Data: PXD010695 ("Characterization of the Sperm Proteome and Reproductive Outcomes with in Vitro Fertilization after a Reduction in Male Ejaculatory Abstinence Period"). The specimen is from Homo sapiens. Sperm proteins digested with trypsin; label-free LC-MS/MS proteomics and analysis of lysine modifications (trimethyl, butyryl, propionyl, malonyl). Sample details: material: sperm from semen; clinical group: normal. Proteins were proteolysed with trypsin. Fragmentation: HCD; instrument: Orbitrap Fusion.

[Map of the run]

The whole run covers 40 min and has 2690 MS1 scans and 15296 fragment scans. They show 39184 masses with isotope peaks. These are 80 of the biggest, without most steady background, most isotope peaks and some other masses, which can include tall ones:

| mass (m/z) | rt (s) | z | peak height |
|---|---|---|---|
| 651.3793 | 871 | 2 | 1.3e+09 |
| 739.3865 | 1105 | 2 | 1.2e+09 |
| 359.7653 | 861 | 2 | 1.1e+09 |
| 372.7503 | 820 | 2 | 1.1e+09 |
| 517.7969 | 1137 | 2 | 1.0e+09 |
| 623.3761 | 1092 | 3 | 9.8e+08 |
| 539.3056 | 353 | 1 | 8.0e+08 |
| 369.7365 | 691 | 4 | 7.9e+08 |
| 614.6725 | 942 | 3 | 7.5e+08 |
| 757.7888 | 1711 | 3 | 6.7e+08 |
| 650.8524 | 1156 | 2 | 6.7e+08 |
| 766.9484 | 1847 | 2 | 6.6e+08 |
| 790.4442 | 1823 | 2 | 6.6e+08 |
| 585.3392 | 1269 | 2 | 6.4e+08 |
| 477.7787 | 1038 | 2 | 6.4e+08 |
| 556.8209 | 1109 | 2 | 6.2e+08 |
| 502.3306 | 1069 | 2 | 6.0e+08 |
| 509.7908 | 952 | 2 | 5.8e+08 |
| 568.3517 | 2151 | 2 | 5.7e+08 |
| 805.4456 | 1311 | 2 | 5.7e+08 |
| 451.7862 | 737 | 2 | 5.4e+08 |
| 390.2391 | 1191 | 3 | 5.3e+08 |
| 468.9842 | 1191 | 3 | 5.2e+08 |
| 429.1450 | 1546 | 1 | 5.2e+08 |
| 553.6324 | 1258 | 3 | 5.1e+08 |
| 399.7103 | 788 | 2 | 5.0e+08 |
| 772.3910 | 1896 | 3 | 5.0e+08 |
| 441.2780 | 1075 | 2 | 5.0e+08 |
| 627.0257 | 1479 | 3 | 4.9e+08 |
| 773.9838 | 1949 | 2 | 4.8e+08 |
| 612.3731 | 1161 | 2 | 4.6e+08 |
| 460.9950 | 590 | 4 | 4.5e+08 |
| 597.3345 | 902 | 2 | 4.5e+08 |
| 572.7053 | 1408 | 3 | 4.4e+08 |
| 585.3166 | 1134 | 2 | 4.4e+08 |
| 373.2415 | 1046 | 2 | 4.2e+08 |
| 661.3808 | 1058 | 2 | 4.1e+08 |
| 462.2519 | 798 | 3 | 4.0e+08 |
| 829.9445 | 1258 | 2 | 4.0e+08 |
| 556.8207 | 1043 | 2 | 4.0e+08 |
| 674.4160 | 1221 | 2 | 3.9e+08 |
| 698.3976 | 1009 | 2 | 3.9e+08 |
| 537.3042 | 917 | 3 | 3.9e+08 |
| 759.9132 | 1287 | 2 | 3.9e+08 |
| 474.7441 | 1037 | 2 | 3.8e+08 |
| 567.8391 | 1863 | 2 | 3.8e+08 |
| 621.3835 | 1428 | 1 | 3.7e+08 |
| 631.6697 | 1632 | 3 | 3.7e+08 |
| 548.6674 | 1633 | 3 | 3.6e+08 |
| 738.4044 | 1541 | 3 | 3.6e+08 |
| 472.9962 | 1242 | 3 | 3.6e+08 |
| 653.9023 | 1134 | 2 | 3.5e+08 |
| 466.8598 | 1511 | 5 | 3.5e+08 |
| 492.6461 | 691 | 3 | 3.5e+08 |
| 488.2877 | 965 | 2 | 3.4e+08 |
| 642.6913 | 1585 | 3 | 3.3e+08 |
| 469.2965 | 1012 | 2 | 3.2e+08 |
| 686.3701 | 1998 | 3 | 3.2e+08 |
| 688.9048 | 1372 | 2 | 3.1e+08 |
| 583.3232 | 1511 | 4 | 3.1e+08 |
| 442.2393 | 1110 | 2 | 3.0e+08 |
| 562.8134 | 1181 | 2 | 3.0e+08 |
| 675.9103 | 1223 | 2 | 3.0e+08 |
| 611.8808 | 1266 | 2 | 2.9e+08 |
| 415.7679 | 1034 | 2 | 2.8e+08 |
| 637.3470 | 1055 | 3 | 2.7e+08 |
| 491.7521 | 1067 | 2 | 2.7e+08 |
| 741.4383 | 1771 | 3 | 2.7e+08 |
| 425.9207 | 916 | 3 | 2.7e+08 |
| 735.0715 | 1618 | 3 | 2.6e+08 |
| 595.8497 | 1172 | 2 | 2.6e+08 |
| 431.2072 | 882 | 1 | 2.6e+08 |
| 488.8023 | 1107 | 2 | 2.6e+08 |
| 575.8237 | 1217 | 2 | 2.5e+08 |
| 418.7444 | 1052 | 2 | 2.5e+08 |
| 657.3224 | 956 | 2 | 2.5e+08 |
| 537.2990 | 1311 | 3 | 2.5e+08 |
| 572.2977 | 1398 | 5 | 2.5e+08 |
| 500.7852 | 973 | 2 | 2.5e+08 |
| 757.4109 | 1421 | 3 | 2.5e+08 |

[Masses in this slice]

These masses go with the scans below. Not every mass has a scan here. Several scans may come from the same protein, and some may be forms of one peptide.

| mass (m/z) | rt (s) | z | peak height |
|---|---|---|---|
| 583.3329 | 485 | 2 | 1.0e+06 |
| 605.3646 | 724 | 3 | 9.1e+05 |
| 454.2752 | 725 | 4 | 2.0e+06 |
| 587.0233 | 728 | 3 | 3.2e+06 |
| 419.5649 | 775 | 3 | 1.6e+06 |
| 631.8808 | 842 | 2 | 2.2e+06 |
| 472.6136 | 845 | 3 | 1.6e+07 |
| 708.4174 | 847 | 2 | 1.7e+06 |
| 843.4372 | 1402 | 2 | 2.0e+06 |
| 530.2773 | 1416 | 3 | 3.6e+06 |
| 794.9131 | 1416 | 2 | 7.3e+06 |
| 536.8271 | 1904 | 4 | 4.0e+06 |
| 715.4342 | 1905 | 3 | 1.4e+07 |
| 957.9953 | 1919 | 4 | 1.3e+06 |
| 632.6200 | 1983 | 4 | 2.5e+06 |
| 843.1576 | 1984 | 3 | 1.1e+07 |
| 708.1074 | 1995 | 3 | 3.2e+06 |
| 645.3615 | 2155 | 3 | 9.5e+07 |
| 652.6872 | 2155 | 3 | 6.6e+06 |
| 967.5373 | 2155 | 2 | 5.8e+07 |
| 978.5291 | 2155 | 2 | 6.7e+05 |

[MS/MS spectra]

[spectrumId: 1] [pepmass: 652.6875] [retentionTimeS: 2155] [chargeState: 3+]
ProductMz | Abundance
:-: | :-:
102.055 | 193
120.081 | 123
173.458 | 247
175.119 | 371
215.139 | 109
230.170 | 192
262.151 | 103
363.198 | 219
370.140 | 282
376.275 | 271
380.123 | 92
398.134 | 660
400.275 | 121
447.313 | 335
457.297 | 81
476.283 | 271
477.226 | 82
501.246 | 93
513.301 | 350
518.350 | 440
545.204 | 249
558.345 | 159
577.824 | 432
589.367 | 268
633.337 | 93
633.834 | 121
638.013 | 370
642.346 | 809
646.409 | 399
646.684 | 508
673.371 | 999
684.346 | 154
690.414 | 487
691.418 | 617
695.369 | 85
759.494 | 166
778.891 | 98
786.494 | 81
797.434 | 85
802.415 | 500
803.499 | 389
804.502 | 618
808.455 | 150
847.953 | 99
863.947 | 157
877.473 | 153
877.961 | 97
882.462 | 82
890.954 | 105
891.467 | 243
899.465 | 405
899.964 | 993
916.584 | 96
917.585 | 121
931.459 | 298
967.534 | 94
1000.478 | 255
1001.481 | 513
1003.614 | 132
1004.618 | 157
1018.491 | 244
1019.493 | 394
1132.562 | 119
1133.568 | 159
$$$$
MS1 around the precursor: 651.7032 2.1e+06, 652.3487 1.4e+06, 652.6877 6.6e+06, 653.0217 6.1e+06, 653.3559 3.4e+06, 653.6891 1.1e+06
Fragment annotation: 102.06 Imm-E | 175.12 y1 | 230.17 whole tag | 262.15 y2 | 363.20 y3 | 400.28 b2 | 457.30 b3 | 476.28 y4 | 558.35 b4 | 577.82 y10 2+ | 589.37 y5 | 633.34 y11-H2O 2+ | 633.83 y11-NH3 2+ | 642.35 y11 2+ | 646.68 prec-H2O 3+ | 673.37 b5 | 690.41 y6 | 778.89 y14 2+ | 802.42 b6 | 803.50 y7 | 916.58 y8 | 1003.61 y9 | 1004.62 y9 iso1
Top hit: [TMT6plex]-GLGTDEESILTLLTSR + a sodium ion in place of a proton (+21.982 Da) (site open)
Assignment confidence: high
Source protein: Annexin A5 (ANXA5, P08758)

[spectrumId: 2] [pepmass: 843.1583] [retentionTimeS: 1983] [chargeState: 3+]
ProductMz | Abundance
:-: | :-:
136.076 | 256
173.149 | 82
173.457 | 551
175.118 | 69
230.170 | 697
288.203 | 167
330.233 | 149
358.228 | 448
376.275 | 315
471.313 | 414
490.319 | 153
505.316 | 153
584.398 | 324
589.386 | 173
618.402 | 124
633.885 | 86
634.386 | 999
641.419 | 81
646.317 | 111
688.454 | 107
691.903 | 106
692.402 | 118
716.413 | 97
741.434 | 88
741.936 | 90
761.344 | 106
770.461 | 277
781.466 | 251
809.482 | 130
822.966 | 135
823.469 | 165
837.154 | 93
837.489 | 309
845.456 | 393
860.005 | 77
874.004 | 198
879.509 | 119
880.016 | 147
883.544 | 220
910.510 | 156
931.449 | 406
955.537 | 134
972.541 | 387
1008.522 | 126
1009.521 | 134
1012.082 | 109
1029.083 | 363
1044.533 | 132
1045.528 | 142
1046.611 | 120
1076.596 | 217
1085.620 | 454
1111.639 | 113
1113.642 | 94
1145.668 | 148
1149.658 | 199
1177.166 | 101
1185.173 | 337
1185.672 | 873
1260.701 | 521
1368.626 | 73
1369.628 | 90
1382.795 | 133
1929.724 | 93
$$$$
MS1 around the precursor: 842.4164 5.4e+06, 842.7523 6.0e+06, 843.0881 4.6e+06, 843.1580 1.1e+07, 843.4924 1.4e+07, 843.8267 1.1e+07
Fragment annotation: 136.08 Imm-Y | 230.17 whole tag | 330.23 a1 | 358.23 b1 | 376.28 y1 | 471.31 b2 | 505.32 y2 | 584.40 b3 | 618.40 y3 | 634.39 y6 2+ | 641.42 b4 | 691.90 y7 2+ | 692.40 y7 2+ iso1 | 741.43 y8 2+ | 741.94 y8 2+ iso1 | 770.46 b5 | 781.47 y4 | 809.48 b10 2+ | 822.97 y9 2+ | 823.47 y9 2+ iso1 | 837.15 prec-H2O 3+ | 837.49 prec-NH3 3+ | 874.00 b11 2+ | 879.51 y10 2+ | 880.02 y10 2+ iso1 | 883.54 b6 | 910.51 y5 | 955.54 b12 2+ | 972.54 y12 2+ | 1012.08 b13 2+ | 1029.08 y13 2+ | 1046.61 b7 | 1076.60 b14 2+ | 1085.62 y14 2+ | 1145.67 b8 | 1260.70 b9 | 1382.80 y7
Top hit: [TMT6plex]-QLLGELYVDK[TMT6plex]EYLEK[TMT6plex]
Assignment confidence: very high
Source protein: Outer dynein arm-docking complex subunit 4 (ODAD4, Q96NG3)

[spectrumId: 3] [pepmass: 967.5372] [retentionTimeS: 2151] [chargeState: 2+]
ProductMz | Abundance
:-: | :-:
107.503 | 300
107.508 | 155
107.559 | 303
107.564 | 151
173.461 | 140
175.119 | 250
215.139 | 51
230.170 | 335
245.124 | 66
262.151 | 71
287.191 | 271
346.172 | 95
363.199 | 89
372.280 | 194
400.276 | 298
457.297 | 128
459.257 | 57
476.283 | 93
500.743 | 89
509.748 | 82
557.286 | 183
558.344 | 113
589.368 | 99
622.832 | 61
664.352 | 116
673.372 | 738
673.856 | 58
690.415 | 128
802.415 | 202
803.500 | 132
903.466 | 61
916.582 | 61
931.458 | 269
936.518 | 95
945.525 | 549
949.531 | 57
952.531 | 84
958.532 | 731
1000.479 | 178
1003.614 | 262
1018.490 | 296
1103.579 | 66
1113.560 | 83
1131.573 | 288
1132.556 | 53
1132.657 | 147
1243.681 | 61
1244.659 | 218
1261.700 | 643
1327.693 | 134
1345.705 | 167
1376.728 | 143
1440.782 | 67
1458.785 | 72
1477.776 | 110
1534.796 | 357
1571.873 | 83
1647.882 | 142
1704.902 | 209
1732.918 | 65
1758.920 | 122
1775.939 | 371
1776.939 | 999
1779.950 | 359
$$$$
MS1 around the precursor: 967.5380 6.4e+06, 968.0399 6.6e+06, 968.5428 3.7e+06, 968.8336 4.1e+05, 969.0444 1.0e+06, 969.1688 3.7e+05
Compared with scan 1, the neutral mass is about 21.98 Da lighter. Shared peaks include scan 1's y2, y3, y4, y5, y6, y7, y8 and y9.
Fragment annotation: 175.12 y1 | 215.14 LT internal | 230.17 whole tag | 245.12 y2-NH3 | 262.15 y2 | 287.19 b1 | 346.17 y3-NH3 | 363.20 y3 | 372.28 a2 | 400.28 b2 | 457.30 b3 | 459.26 y4-NH3 | 476.28 y4 | 558.34 b4 | 589.37 y5 | 673.37 b5 | 690.42 y6 | 802.42 b6 | 803.50 y7 | 903.47 a7 | 916.58 y8 | 931.46 b7 | 958.53 prec-H2O 2+ | 1000.48 b8-H2O | 1003.61 y9 | 1018.49 b8 | 1103.58 a9 | 1113.56 b9-H2O | 1131.57 b9 | 1132.66 y10 | 1243.68 y11-H2O | 1244.66 b10 | 1261.70 y11 | 1327.69 b11-H2O | 1345.71 b11 | 1376.73 y12 | 1440.78 b12-H2O | 1458.79 b12 | 1477.78 y13 | 1534.80 y14 | 1571.87 b13 | 1647.88 y15
Top hit: [TMT6plex]-GLGTDEESILTLLTSR
Assignment confidence: very high
Source protein: Annexin A5 (ANXA5, P08758)

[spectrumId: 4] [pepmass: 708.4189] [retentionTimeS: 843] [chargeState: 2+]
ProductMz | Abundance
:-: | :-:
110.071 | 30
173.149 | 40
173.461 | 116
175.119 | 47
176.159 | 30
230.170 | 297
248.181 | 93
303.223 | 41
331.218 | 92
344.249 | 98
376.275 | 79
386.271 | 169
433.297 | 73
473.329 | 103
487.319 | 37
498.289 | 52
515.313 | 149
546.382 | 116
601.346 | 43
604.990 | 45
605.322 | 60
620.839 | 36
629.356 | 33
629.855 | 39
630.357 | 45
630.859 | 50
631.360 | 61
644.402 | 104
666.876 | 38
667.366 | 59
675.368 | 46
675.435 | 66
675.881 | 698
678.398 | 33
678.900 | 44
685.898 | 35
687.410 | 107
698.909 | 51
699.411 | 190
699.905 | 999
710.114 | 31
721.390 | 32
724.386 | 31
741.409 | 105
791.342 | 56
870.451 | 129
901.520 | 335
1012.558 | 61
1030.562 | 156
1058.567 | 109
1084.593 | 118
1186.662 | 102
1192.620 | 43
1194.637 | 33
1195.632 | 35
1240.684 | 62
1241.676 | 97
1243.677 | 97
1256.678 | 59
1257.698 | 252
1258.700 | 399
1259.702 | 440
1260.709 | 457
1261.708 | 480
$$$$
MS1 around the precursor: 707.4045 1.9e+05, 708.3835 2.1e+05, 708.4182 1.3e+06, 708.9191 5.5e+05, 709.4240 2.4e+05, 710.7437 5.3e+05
Fragment annotation: 230.17 whole tag | 376.28 y1 | 386.27 b1 | 433.30 y2 | 487.32 a2 | 498.29 b2-NH3 | 515.31 b2 | 546.38 y3 | 699.41 prec-H2O 2+ | 699.91 prec-NH3 2+ | 724.39 b4-NH3 | 741.41 b4 | 870.45 b5 | 901.52 y6 | 1012.56 y7-H2O | 1030.56 y7
Top hit: [TMT6plex]-REPEELGK[TMT6plex]
Assignment confidence: very high
Source protein: Outer dynein arm-docking complex subunit 4 (ODAD4, Q96NG3)

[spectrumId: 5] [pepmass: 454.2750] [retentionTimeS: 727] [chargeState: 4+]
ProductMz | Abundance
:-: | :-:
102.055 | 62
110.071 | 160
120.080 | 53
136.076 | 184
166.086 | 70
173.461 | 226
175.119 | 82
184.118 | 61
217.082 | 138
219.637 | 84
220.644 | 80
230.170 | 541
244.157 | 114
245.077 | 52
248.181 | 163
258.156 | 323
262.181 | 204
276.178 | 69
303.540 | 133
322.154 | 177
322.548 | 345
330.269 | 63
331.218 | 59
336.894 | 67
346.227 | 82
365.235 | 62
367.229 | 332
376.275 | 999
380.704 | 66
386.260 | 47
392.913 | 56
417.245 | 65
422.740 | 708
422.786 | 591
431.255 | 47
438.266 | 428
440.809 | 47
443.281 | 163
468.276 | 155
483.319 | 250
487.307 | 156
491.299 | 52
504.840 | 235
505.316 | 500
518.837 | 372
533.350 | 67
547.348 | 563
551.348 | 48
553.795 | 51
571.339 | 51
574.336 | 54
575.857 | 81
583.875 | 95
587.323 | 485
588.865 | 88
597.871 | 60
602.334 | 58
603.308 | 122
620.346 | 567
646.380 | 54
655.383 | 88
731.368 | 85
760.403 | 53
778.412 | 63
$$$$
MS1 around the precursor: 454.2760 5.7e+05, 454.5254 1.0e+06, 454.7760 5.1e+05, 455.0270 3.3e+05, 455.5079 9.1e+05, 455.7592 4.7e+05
Fragment annotation: 102.06 Imm-E | 110.07 Imm-H | 184.12 b1 2+ | 217.08 TN[Deamidated] internal | 219.64 b2 2+ | 230.17 whole tag | 244.16 y2-H2O 2+ | 245.08 N[Deamidated]E internal | 276.18 b3 2+ | 303.54 b4 3+ | 322.55 b5 3+ | 346.23 b6 3+ | 365.24 b7 3+ | 367.23 b1 | 376.28 y1 | 380.70 y5-H2O 2+ | 438.27 b2 | 483.32 b5 2+ | 487.31 y2-H2O | 505.32 y2 | 518.84 b6 2+ | 547.35 b7 2+ | 551.35 b3 | 588.87 b8-H2O 2+ | 597.87 b8 2+ | 602.33 y3-H2O | 620.35 y3 | 646.38 b9-H2O 2+ | 655.38 b9 2+ | 760.40 y5-H2O | 778.41 y5
Top hit: [TMT6plex]-HALK[TMT6plex]GAGTN[Deamidated]EK[TMT6plex]
Assignment confidence: very high
Source protein: Annexin A5 (ANXA5, P08758)

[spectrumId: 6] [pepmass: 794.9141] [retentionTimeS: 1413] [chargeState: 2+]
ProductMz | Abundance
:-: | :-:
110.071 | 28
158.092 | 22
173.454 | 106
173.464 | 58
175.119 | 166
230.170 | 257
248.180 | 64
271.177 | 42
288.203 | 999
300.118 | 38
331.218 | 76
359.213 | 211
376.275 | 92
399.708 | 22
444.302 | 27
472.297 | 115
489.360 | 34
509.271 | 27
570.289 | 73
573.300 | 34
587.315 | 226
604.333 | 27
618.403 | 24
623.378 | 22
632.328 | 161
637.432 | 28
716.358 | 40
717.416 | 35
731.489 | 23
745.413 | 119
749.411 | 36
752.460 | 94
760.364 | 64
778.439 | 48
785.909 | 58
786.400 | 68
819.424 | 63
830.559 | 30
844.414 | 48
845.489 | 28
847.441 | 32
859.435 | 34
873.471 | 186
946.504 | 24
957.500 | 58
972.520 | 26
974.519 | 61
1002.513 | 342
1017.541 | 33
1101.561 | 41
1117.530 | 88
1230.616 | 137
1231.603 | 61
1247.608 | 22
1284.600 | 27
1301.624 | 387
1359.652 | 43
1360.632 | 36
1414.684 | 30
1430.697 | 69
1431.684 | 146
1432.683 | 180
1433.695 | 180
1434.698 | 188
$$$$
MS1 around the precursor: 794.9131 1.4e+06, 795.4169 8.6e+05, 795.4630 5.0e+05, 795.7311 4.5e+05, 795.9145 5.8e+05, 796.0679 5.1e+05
Fragment annotation: 158.09 y1-NH3 | 175.12 y1 | 230.17 whole tag | 271.18 y2-NH3 | 288.20 y2 | 300.12 PSD internal | 331.22 a1 | 359.21 b1 | 444.30 a2 | 472.30 b2 | 570.29 y5-NH3 | 587.32 y5 | 604.33 a3 | 632.33 b3 | 716.36 y6 | 717.42 a4 | 745.41 b4 | 785.91 prec-H2O 2+ | 786.40 prec-NH3 2+ | 844.41 y7 | 873.47 b5 | 957.50 y8 | 974.52 a6 | 1002.51 b6 | 1117.53 y9 | 1230.62 y10 | 1284.60 b9-NH3 | 1301.62 b9
Top hit: [TMT6plex]-ELC[Carbamidomethyl]LQEPSDLR
Assignment confidence: very high
Source protein: Armadillo repeat-containing protein 3 (ARMC3, Q5W041)

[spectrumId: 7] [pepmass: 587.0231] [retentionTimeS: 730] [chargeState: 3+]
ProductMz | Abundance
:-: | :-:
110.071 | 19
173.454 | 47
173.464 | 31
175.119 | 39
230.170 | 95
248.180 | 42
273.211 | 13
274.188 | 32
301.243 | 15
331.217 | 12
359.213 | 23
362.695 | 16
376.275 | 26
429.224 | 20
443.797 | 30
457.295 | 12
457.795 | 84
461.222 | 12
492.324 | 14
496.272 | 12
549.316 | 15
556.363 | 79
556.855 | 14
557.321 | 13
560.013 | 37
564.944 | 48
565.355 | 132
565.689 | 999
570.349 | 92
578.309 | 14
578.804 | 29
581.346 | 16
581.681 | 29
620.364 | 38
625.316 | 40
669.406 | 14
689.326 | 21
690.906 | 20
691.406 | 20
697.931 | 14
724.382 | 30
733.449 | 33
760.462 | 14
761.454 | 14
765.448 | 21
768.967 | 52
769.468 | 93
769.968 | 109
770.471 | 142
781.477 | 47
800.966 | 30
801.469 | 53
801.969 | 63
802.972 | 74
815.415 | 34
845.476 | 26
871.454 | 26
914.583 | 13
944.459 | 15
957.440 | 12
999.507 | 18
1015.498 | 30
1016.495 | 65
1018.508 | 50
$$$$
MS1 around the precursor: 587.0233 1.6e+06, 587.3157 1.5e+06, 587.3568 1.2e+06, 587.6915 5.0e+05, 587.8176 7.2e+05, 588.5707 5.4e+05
Fragment annotation: 230.17 whole tag | 273.21 a1 | 376.28 y1 | 457.80 b4 2+ | 556.36 y3-CH4SO | 557.32 b3 | 565.69 prec-CH4SO 3+ | 570.35 b6 2+ | 581.35 prec-NH3 3+ | 581.68 prec-NH3 3+ iso1 | 620.36 y3 | 781.48 y5-CH4SO | 845.48 y5 | 914.58 b4
Top hit: [TMT6plex]-AQQK[TMT6plex]PQPM[Oxidation]K[TMT6plex]
Assignment confidence: high
Source protein: Outer dynein arm-docking complex subunit 4 (ODAD4, Q96NG3)
Likely interfering peptide: [TMT6plex]-EHEVFQR [z=2] - 175.12 y1 | 496.27 b2 | 549.32 y4 | 625.32 b3 | 724.38 b4 | 815.42 y6 | 871.45 b5 | 999.51 b6

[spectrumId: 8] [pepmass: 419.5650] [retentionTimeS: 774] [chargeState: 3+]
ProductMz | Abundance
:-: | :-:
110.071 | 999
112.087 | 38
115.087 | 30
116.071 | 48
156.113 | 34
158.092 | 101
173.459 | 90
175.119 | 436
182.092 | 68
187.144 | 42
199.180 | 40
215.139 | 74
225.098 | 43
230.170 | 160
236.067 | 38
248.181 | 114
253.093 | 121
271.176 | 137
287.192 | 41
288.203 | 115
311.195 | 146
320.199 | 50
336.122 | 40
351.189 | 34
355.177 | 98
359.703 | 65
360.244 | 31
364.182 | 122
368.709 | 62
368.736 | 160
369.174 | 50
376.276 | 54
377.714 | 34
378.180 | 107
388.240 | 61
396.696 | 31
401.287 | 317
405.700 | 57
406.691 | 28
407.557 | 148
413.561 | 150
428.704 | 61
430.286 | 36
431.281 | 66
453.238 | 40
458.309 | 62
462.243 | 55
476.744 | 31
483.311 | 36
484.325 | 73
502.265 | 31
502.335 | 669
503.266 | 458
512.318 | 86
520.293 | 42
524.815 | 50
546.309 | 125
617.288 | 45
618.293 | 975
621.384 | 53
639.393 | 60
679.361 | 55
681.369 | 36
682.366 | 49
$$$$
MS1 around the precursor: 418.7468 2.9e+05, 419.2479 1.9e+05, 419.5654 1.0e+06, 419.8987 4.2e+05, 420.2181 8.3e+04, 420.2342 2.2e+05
Fragment annotation: 110.07 Imm-H | 112.09 Imm-R-NH3 | 158.09 y1-NH3 | 175.12 y1 | 187.14 TL-CO internal | 215.14 TL internal | 225.10 DH-CO internal | 230.17 whole tag | 253.09 DH internal | 271.18 y2-NH3 | 287.19 b1 | 288.20 y2 | 311.20 y5-H2O 2+ | 320.20 y5 2+ | 360.24 a2 | 368.71 y6-H2O 2+ | 369.17 b5-H2O 2+ | 377.71 y6 2+ | 378.18 b5 2+ | 388.24 b2 | 401.29 y3 | 413.56 prec-H2O 3+ | 428.70 b6 2+ | 476.74 y8-H2O 2+ | 484.33 y4-H2O | 502.34 y4 | 503.27 b3 | 618.29 b4 | 621.38 y5-H2O | 639.39 y5
Top hit: [TMT6plex]-GTDDHTLIR
Assignment confidence: very high
Source protein: Annexin A5 (ANXA5, P08758)

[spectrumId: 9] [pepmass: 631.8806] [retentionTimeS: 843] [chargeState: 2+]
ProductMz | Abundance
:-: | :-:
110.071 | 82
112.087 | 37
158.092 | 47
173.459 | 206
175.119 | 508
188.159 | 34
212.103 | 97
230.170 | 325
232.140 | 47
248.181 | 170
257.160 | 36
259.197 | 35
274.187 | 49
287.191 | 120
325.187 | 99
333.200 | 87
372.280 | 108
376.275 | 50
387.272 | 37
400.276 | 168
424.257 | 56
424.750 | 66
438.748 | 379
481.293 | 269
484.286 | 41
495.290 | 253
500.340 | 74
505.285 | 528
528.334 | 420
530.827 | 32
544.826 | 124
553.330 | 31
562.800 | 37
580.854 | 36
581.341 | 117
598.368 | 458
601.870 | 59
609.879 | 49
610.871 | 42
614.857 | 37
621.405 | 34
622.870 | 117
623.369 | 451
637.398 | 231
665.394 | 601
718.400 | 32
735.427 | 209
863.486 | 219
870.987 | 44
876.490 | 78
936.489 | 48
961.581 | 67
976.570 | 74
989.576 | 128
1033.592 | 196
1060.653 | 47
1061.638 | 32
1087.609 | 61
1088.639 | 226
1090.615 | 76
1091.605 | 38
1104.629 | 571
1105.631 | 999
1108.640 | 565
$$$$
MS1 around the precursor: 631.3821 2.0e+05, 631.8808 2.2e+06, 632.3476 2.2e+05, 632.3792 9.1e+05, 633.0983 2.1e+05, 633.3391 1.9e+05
Fragment annotation: 110.07 Imm-H | 112.09 Imm-R-NH3 | 158.09 y1-NH3 | 175.12 y1 | 212.10 PN internal | 230.17 whole tag | 257.16 y2-NH3 | 259.20 a1 | 274.19 y2 | 287.19 b1 | 325.19 PNI internal | 333.20 b4 2+ | 372.28 a2 | 387.27 y3 | 400.28 b2 | 424.26 PNIV internal | 438.75 b6 2+ | 484.29 y4-NH3 | 495.29 b7 2+ | 500.34 a3 | 528.33 b3 | 544.83 b8 2+ | 581.34 y5-NH3 | 598.37 y5 | 622.87 prec-H2O 2+ | 623.37 prec-NH3 2+ | 637.40 a4 | 665.39 b4 | 718.40 y6-NH3 | 735.43 y6 | 863.49 y7 | 876.49 b6 | 961.58 a7 | 976.57 y8 | 989.58 b7 | 1060.65 a8 | 1088.64 b8
Top hit: [TMT6plex]-GLQHPNIVR
Assignment confidence: very high
Source protein: Serine/threonine-protein kinase WNK1 (WNK1, Q9H4A3) (or a close relative)

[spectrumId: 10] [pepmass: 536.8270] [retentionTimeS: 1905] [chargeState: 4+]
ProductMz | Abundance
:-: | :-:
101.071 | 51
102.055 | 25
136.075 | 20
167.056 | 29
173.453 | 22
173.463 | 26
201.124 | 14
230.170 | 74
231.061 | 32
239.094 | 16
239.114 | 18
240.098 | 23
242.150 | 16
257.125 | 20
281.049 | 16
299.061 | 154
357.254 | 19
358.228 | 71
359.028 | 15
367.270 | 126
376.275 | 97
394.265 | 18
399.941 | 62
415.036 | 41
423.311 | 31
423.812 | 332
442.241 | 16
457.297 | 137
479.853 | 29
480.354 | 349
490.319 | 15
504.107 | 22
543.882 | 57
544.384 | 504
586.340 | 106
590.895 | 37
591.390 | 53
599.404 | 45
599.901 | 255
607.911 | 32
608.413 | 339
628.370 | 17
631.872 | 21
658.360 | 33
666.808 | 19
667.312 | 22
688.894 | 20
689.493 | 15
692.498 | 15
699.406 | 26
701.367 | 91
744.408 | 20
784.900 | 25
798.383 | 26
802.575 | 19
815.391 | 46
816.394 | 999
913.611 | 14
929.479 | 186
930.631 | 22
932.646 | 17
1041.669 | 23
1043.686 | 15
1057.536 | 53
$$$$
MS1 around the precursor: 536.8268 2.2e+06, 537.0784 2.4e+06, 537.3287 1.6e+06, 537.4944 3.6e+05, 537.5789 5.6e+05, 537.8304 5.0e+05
Fragment annotation: 101.07 Imm-Q | 102.06 Imm-E | 230.17 whole tag | 231.06 DD internal | 242.15 IQ internal | 257.13 QQ internal | 358.23 b1 | 367.27 y2 2+ | 376.28 y1 | 423.81 y3 2+ | 457.30 b2 | 480.35 y4 2+ | 544.38 y5 2+ | 586.34 b3 | 599.90 y6-NH3 2+ | 608.41 y6 2+ | 701.37 b4 | 798.38 b5-H2O | 816.39 b5 | 929.48 b6 | 1057.54 b7
Top hit: [TMT6plex]-QVEDDIQQLLK[TMT6plex]K[TMT6plex]
Assignment confidence: very high
Source protein: 26S proteasome regulatory subunit 7 (PSMC2, P35998)

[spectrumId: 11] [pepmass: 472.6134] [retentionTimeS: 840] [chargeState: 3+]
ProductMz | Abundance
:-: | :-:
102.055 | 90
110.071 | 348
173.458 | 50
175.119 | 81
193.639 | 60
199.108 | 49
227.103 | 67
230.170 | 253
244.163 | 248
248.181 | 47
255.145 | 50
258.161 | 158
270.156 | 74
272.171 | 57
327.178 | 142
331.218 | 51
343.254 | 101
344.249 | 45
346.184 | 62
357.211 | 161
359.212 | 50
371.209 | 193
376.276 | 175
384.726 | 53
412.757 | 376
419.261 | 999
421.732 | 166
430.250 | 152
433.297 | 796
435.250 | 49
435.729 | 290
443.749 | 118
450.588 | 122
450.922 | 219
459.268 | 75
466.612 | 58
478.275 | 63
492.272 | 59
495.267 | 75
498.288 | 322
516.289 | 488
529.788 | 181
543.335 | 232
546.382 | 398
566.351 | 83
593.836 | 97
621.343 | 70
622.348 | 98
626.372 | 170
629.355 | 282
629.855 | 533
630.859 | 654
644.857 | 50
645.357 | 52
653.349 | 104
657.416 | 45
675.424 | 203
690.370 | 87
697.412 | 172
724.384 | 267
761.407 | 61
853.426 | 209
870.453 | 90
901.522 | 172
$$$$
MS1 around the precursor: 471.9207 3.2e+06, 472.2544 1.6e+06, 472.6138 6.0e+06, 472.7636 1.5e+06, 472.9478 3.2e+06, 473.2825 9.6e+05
The same neutral mass as scan 4, at another charge and at about the same time. The peaks in common include that scan's b5, y1, y2, y3 and y6.
Fragment annotation: 102.06 Imm-E | 193.64 b1 2+ | 230.17 whole tag | 258.16 b2 2+ | 371.21 b4 2+ | 376.28 y1 | 433.30 y2 | 435.73 b5 2+ | 466.61 prec-H2O 3+ | 492.27 b6 2+ | 498.29 b2-NH3 | 546.38 y3 | 657.42 y4-H2O | 675.42 y4 | 724.38 b4-NH3 | 853.43 b5-NH3 | 870.45 b5 | 901.52 y6
Top hit: [TMT6plex]-REPEELGK[TMT6plex]
Assignment confidence: very high
Source protein: Outer dynein arm-docking complex subunit 4 (ODAD4, Q96NG3)
Likely interfering peptide: [TMT6plex]-EALM[Oxidation]AHGLGNR [z=3] - 175.12 y1 | 346.18 y3 | 430.25 b2 | 459.27 y4 | 516.29 y5 | 543.34 b3 | 653.35 y6 | 690.37 b4 | 761.41 b5

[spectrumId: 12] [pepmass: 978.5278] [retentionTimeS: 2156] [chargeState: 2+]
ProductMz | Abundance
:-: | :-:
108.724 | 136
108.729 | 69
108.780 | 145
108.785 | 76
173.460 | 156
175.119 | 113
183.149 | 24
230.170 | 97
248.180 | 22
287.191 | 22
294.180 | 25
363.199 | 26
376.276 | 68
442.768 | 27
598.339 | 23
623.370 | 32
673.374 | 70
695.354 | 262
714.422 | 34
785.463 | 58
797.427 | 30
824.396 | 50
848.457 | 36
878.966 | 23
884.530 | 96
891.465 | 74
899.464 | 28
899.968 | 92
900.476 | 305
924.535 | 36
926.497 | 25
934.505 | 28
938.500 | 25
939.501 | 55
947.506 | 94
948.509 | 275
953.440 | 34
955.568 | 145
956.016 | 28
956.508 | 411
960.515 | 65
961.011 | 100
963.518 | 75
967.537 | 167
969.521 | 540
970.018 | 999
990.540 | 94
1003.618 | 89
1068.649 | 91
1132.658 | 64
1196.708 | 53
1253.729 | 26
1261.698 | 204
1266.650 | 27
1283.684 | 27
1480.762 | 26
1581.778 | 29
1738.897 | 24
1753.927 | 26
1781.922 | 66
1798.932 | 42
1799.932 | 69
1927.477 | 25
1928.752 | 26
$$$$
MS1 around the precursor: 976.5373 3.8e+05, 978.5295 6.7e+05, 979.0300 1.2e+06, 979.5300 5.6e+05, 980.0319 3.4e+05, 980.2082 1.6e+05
Same neutral mass as scan 1, in a different charge state and at about the same time. A modification may sit on another residue here, which would move the fragments between the two sites. The peaks in common include scan 1's y1, y3 and y9.
Fragment annotation: 175.12 y1 | 230.17 whole tag | 287.19 b1 | 363.20 y3 | 695.35 b5 | 824.40 b6 | 953.44 b7 | 969.52 prec-H2O 2+ | 970.02 prec-NH3 2+ | 1003.62 y9 | 1132.66 y10 | 1261.70 y11 | 1266.65 b10 | 1480.76 b12 | 1781.92 b15
Top hit: [TMT6plex]-GLGTDEESILTLLTSR and a sodium ion in place of a proton (+21.982 Da), position not fixed by the fragments
Assignment confidence: high
Source protein: Annexin A5 (ANXA5, P08758)

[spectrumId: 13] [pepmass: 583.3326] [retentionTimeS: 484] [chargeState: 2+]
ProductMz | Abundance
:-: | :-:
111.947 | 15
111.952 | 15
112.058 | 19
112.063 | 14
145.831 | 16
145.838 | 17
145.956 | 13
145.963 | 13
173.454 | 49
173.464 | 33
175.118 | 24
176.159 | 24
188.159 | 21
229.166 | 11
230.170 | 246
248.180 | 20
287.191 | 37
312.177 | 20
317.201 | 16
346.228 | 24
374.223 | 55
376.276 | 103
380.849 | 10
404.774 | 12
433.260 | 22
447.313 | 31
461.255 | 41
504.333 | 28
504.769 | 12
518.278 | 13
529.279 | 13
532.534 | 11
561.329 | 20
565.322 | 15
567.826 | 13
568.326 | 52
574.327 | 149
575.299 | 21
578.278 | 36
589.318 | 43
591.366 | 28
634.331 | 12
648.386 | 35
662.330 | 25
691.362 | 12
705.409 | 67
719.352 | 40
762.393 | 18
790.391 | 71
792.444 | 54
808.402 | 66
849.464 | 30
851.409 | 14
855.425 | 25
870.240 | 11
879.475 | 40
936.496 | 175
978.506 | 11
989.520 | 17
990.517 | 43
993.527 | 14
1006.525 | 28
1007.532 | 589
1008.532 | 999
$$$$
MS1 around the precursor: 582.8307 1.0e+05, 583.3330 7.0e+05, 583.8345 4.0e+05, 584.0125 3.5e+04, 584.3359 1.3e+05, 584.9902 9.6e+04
Fragment annotation: 230.17 whole tag | 287.19 b1 | 346.23 a2 | 374.22 b2 | 376.28 y1 | 433.26 a3 | 447.31 y2 | 461.26 b3 | 504.33 y3 | 518.28 b4 | 574.33 prec-H2O 2+ | 575.30 b5 | 591.37 y4 | 634.33 a6 | 648.39 y5 | 662.33 b6 | 691.36 a7 | 705.41 y6 | 719.35 b7 | 762.39 a8 | 790.39 b8 | 792.44 y7 | 879.48 y8
Top hit: [TMT6plex]-GSSGGSGAK[TMT6plex]
Assignment confidence: high

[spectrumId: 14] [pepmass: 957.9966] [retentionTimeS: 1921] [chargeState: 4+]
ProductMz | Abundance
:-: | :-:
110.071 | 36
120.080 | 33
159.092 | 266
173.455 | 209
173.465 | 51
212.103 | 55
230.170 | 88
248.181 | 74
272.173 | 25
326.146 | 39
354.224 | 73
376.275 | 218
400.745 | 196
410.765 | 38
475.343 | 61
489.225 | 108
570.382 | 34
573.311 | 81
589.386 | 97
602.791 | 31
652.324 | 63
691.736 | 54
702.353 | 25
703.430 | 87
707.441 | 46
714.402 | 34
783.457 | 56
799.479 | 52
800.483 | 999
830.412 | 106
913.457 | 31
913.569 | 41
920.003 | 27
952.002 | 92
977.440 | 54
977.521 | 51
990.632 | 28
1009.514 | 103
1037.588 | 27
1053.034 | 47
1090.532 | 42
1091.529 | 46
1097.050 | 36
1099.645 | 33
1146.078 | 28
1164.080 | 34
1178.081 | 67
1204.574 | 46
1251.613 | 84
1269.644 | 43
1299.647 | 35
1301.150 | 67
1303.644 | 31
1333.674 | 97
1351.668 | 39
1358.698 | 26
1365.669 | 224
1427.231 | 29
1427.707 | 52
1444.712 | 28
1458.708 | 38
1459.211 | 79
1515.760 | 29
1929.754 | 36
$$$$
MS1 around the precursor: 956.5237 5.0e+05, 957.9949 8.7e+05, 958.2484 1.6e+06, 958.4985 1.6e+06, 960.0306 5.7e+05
Fragment annotation: none
Top hit: none found

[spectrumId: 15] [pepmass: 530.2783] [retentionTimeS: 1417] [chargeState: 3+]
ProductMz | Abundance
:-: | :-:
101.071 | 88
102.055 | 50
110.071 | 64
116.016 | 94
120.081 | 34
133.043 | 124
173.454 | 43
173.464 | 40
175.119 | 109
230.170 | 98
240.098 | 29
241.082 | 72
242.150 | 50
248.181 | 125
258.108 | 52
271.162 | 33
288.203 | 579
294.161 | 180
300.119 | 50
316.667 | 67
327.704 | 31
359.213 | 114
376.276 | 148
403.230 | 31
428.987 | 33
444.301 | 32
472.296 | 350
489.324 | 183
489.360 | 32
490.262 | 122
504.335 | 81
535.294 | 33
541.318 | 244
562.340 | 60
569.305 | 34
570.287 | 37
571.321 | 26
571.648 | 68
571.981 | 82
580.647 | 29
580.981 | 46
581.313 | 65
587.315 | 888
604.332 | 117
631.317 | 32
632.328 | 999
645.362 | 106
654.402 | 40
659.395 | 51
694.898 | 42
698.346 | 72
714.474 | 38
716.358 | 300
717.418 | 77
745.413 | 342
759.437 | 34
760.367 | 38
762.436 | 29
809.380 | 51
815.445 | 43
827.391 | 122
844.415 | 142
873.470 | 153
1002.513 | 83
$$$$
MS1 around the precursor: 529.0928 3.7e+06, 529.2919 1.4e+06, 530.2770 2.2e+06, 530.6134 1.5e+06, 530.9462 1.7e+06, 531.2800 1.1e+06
The same neutral mass as scan 6, at another charge and at about the same time. Recurring here: scan 6's b4, b5, b6, y1, y2, y5, y6 and y7.
Fragment annotation: 101.07 Imm-Q | 102.06 Imm-E | 133.04 Imm-C(cam) | 175.12 y1 | 230.17 whole tag | 240.10 QE-H2O internal | 242.15 LQ internal | 258.11 QE internal | 288.20 y2 | 294.16 y5 2+ | 300.12 PSD internal | 359.21 b1 | 403.23 y3 | 444.30 a2 | 472.30 b2 | 490.26 y4 | 569.31 y5-H2O | 570.29 y5-NH3 | 587.32 y5 | 604.33 a3 | 632.33 b3 | 698.35 y6-H2O | 716.36 y6 | 717.42 a4 | 745.41 b4 | 827.39 y7-NH3 | 844.42 y7 | 873.47 b5 | 1002.51 b6
Top hit: [TMT6plex]-ELC[Carbamidomethyl]LQEPSDLR
Assignment confidence: very high
Source protein: Armadillo repeat-containing protein 3 (ARMC3, Q5W041)

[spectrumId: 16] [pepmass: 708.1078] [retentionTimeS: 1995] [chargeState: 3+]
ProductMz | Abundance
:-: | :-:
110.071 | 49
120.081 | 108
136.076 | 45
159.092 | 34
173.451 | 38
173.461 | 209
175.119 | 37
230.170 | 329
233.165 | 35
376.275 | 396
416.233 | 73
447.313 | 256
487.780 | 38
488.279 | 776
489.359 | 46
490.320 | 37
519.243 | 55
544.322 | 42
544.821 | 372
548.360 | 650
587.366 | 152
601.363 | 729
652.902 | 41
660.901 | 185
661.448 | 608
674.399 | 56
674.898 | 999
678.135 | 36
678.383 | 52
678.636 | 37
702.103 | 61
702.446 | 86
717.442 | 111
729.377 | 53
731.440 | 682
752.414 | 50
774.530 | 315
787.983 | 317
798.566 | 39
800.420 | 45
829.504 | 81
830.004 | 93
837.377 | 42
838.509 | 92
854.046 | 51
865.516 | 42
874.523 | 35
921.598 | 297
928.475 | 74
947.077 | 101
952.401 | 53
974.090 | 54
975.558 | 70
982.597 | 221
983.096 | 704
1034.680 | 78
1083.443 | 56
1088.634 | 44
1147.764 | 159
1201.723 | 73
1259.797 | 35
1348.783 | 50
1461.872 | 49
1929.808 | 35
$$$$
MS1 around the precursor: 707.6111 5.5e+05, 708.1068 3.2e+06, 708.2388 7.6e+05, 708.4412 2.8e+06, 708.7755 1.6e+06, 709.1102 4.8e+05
Fragment annotation: 120.08 Imm-F | 230.17 whole tag | 376.28 y1 | 416.23 b2 | 447.31 y2 | 488.28 b5 2+ | 544.82 b6 2+ | 548.36 y3 | 601.36 b7 2+ | 661.45 y4 | 674.90 b8 2+ | 702.10 prec-H2O 3+ | 731.44 b9 2+ | 774.53 y5 | 787.98 b10 2+ | 829.50 b11-H2O 2+ | 830.00 b11-H2O 2+ iso1 | 838.51 b11 2+ | 854.05 y11 2+ | 865.52 b12-NH3 2+ | 921.60 y6 | 975.56 b5 | 1034.68 y7 | 1088.63 b6 | 1147.76 y8 | 1201.72 b7 | 1348.78 b8 | 1461.87 b9
Top hit: [TMT6plex]-GESK[TMT6plex]DLLFILTAK[TMT6plex]
Assignment confidence: very high
Source protein: DNA damage-binding protein 1 (DDB1, Q16531)

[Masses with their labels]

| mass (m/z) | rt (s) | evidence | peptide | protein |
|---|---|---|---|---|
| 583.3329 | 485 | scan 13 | [TMT6plex]-GSSGGSGAK[TMT6plex] | - |
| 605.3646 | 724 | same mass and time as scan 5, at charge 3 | [TMT6plex]-HALK[TMT6plex]GAGTN[Deamidated]EK[TMT6plex] | ANXA5 |
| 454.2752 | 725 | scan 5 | [TMT6plex]-HALK[TMT6plex]GAGTN[Deamidated]EK[TMT6plex] | ANXA5 |
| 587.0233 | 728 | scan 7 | [TMT6plex]-AQQK[TMT6plex]PQPM[Oxidation]K[TMT6plex] | ODAD4 |
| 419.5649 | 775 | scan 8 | [TMT6plex]-GTDDHTLIR | ANXA5 |
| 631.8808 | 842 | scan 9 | [TMT6plex]-GLQHPNIVR | WNK1 (or a close relative) |
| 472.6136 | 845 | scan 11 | [TMT6plex]-REPEELGK[TMT6plex] | ODAD4 |
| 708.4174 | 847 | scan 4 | [TMT6plex]-REPEELGK[TMT6plex] | ODAD4 |
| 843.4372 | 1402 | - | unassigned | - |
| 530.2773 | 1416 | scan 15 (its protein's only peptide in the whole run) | [TMT6plex]-ELC[Carbamidomethyl]LQEPSDLR | ARMC3 (rests on one peptide) |
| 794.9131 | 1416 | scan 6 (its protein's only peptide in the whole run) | [TMT6plex]-ELC[Carbamidomethyl]LQEPSDLR | ARMC3 (rests on one peptide) |
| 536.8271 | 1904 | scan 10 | [TMT6plex]-QVEDDIQQLLK[TMT6plex]K[TMT6plex] | PSMC2 |
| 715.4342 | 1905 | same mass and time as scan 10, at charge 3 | [TMT6plex]-QVEDDIQQLLK[TMT6plex]K[TMT6plex] | PSMC2 |
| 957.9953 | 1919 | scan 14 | unassigned | - |
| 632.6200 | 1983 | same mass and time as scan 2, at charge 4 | [TMT6plex]-QLLGELYVDK[TMT6plex]EYLEK[TMT6plex] | ODAD4 |
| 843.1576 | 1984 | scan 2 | [TMT6plex]-QLLGELYVDK[TMT6plex]EYLEK[TMT6plex] | ODAD4 |
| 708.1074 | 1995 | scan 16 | [TMT6plex]-GESK[TMT6plex]DLLFILTAK[TMT6plex] | DDB1 |
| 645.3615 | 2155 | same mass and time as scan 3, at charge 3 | [TMT6plex]-GLGTDEESILTLLTSR | ANXA5 |
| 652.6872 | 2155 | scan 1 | [TMT6plex]-GLGTDEESILTLLTSR, carrying a sodium ion in place of a proton (+21.982 Da) at an undetermined site | ANXA5 |
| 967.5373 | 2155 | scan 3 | [TMT6plex]-GLGTDEESILTLLTSR | ANXA5 |
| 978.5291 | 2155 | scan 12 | [TMT6plex]-GLGTDEESILTLLTSR and a sodium ion in place of a proton (+21.982 Da), position not fixed by the fragments | ANXA5 |

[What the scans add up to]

- Scans 1, 3, 5, 8 and 12: 3 peptides of Annexin A5 (ANXA5, P08758). These scans cover residues 30-45, 98-108 and 263-271 of its 320 residues.
- Scans 2, 4, 7 and 11: 3 peptides of Outer dynein arm-docking complex subunit 4 (ODAD4, Q96NG3). These scans cover residues 157-165, 189-203 and 644-651 of its 672 residues.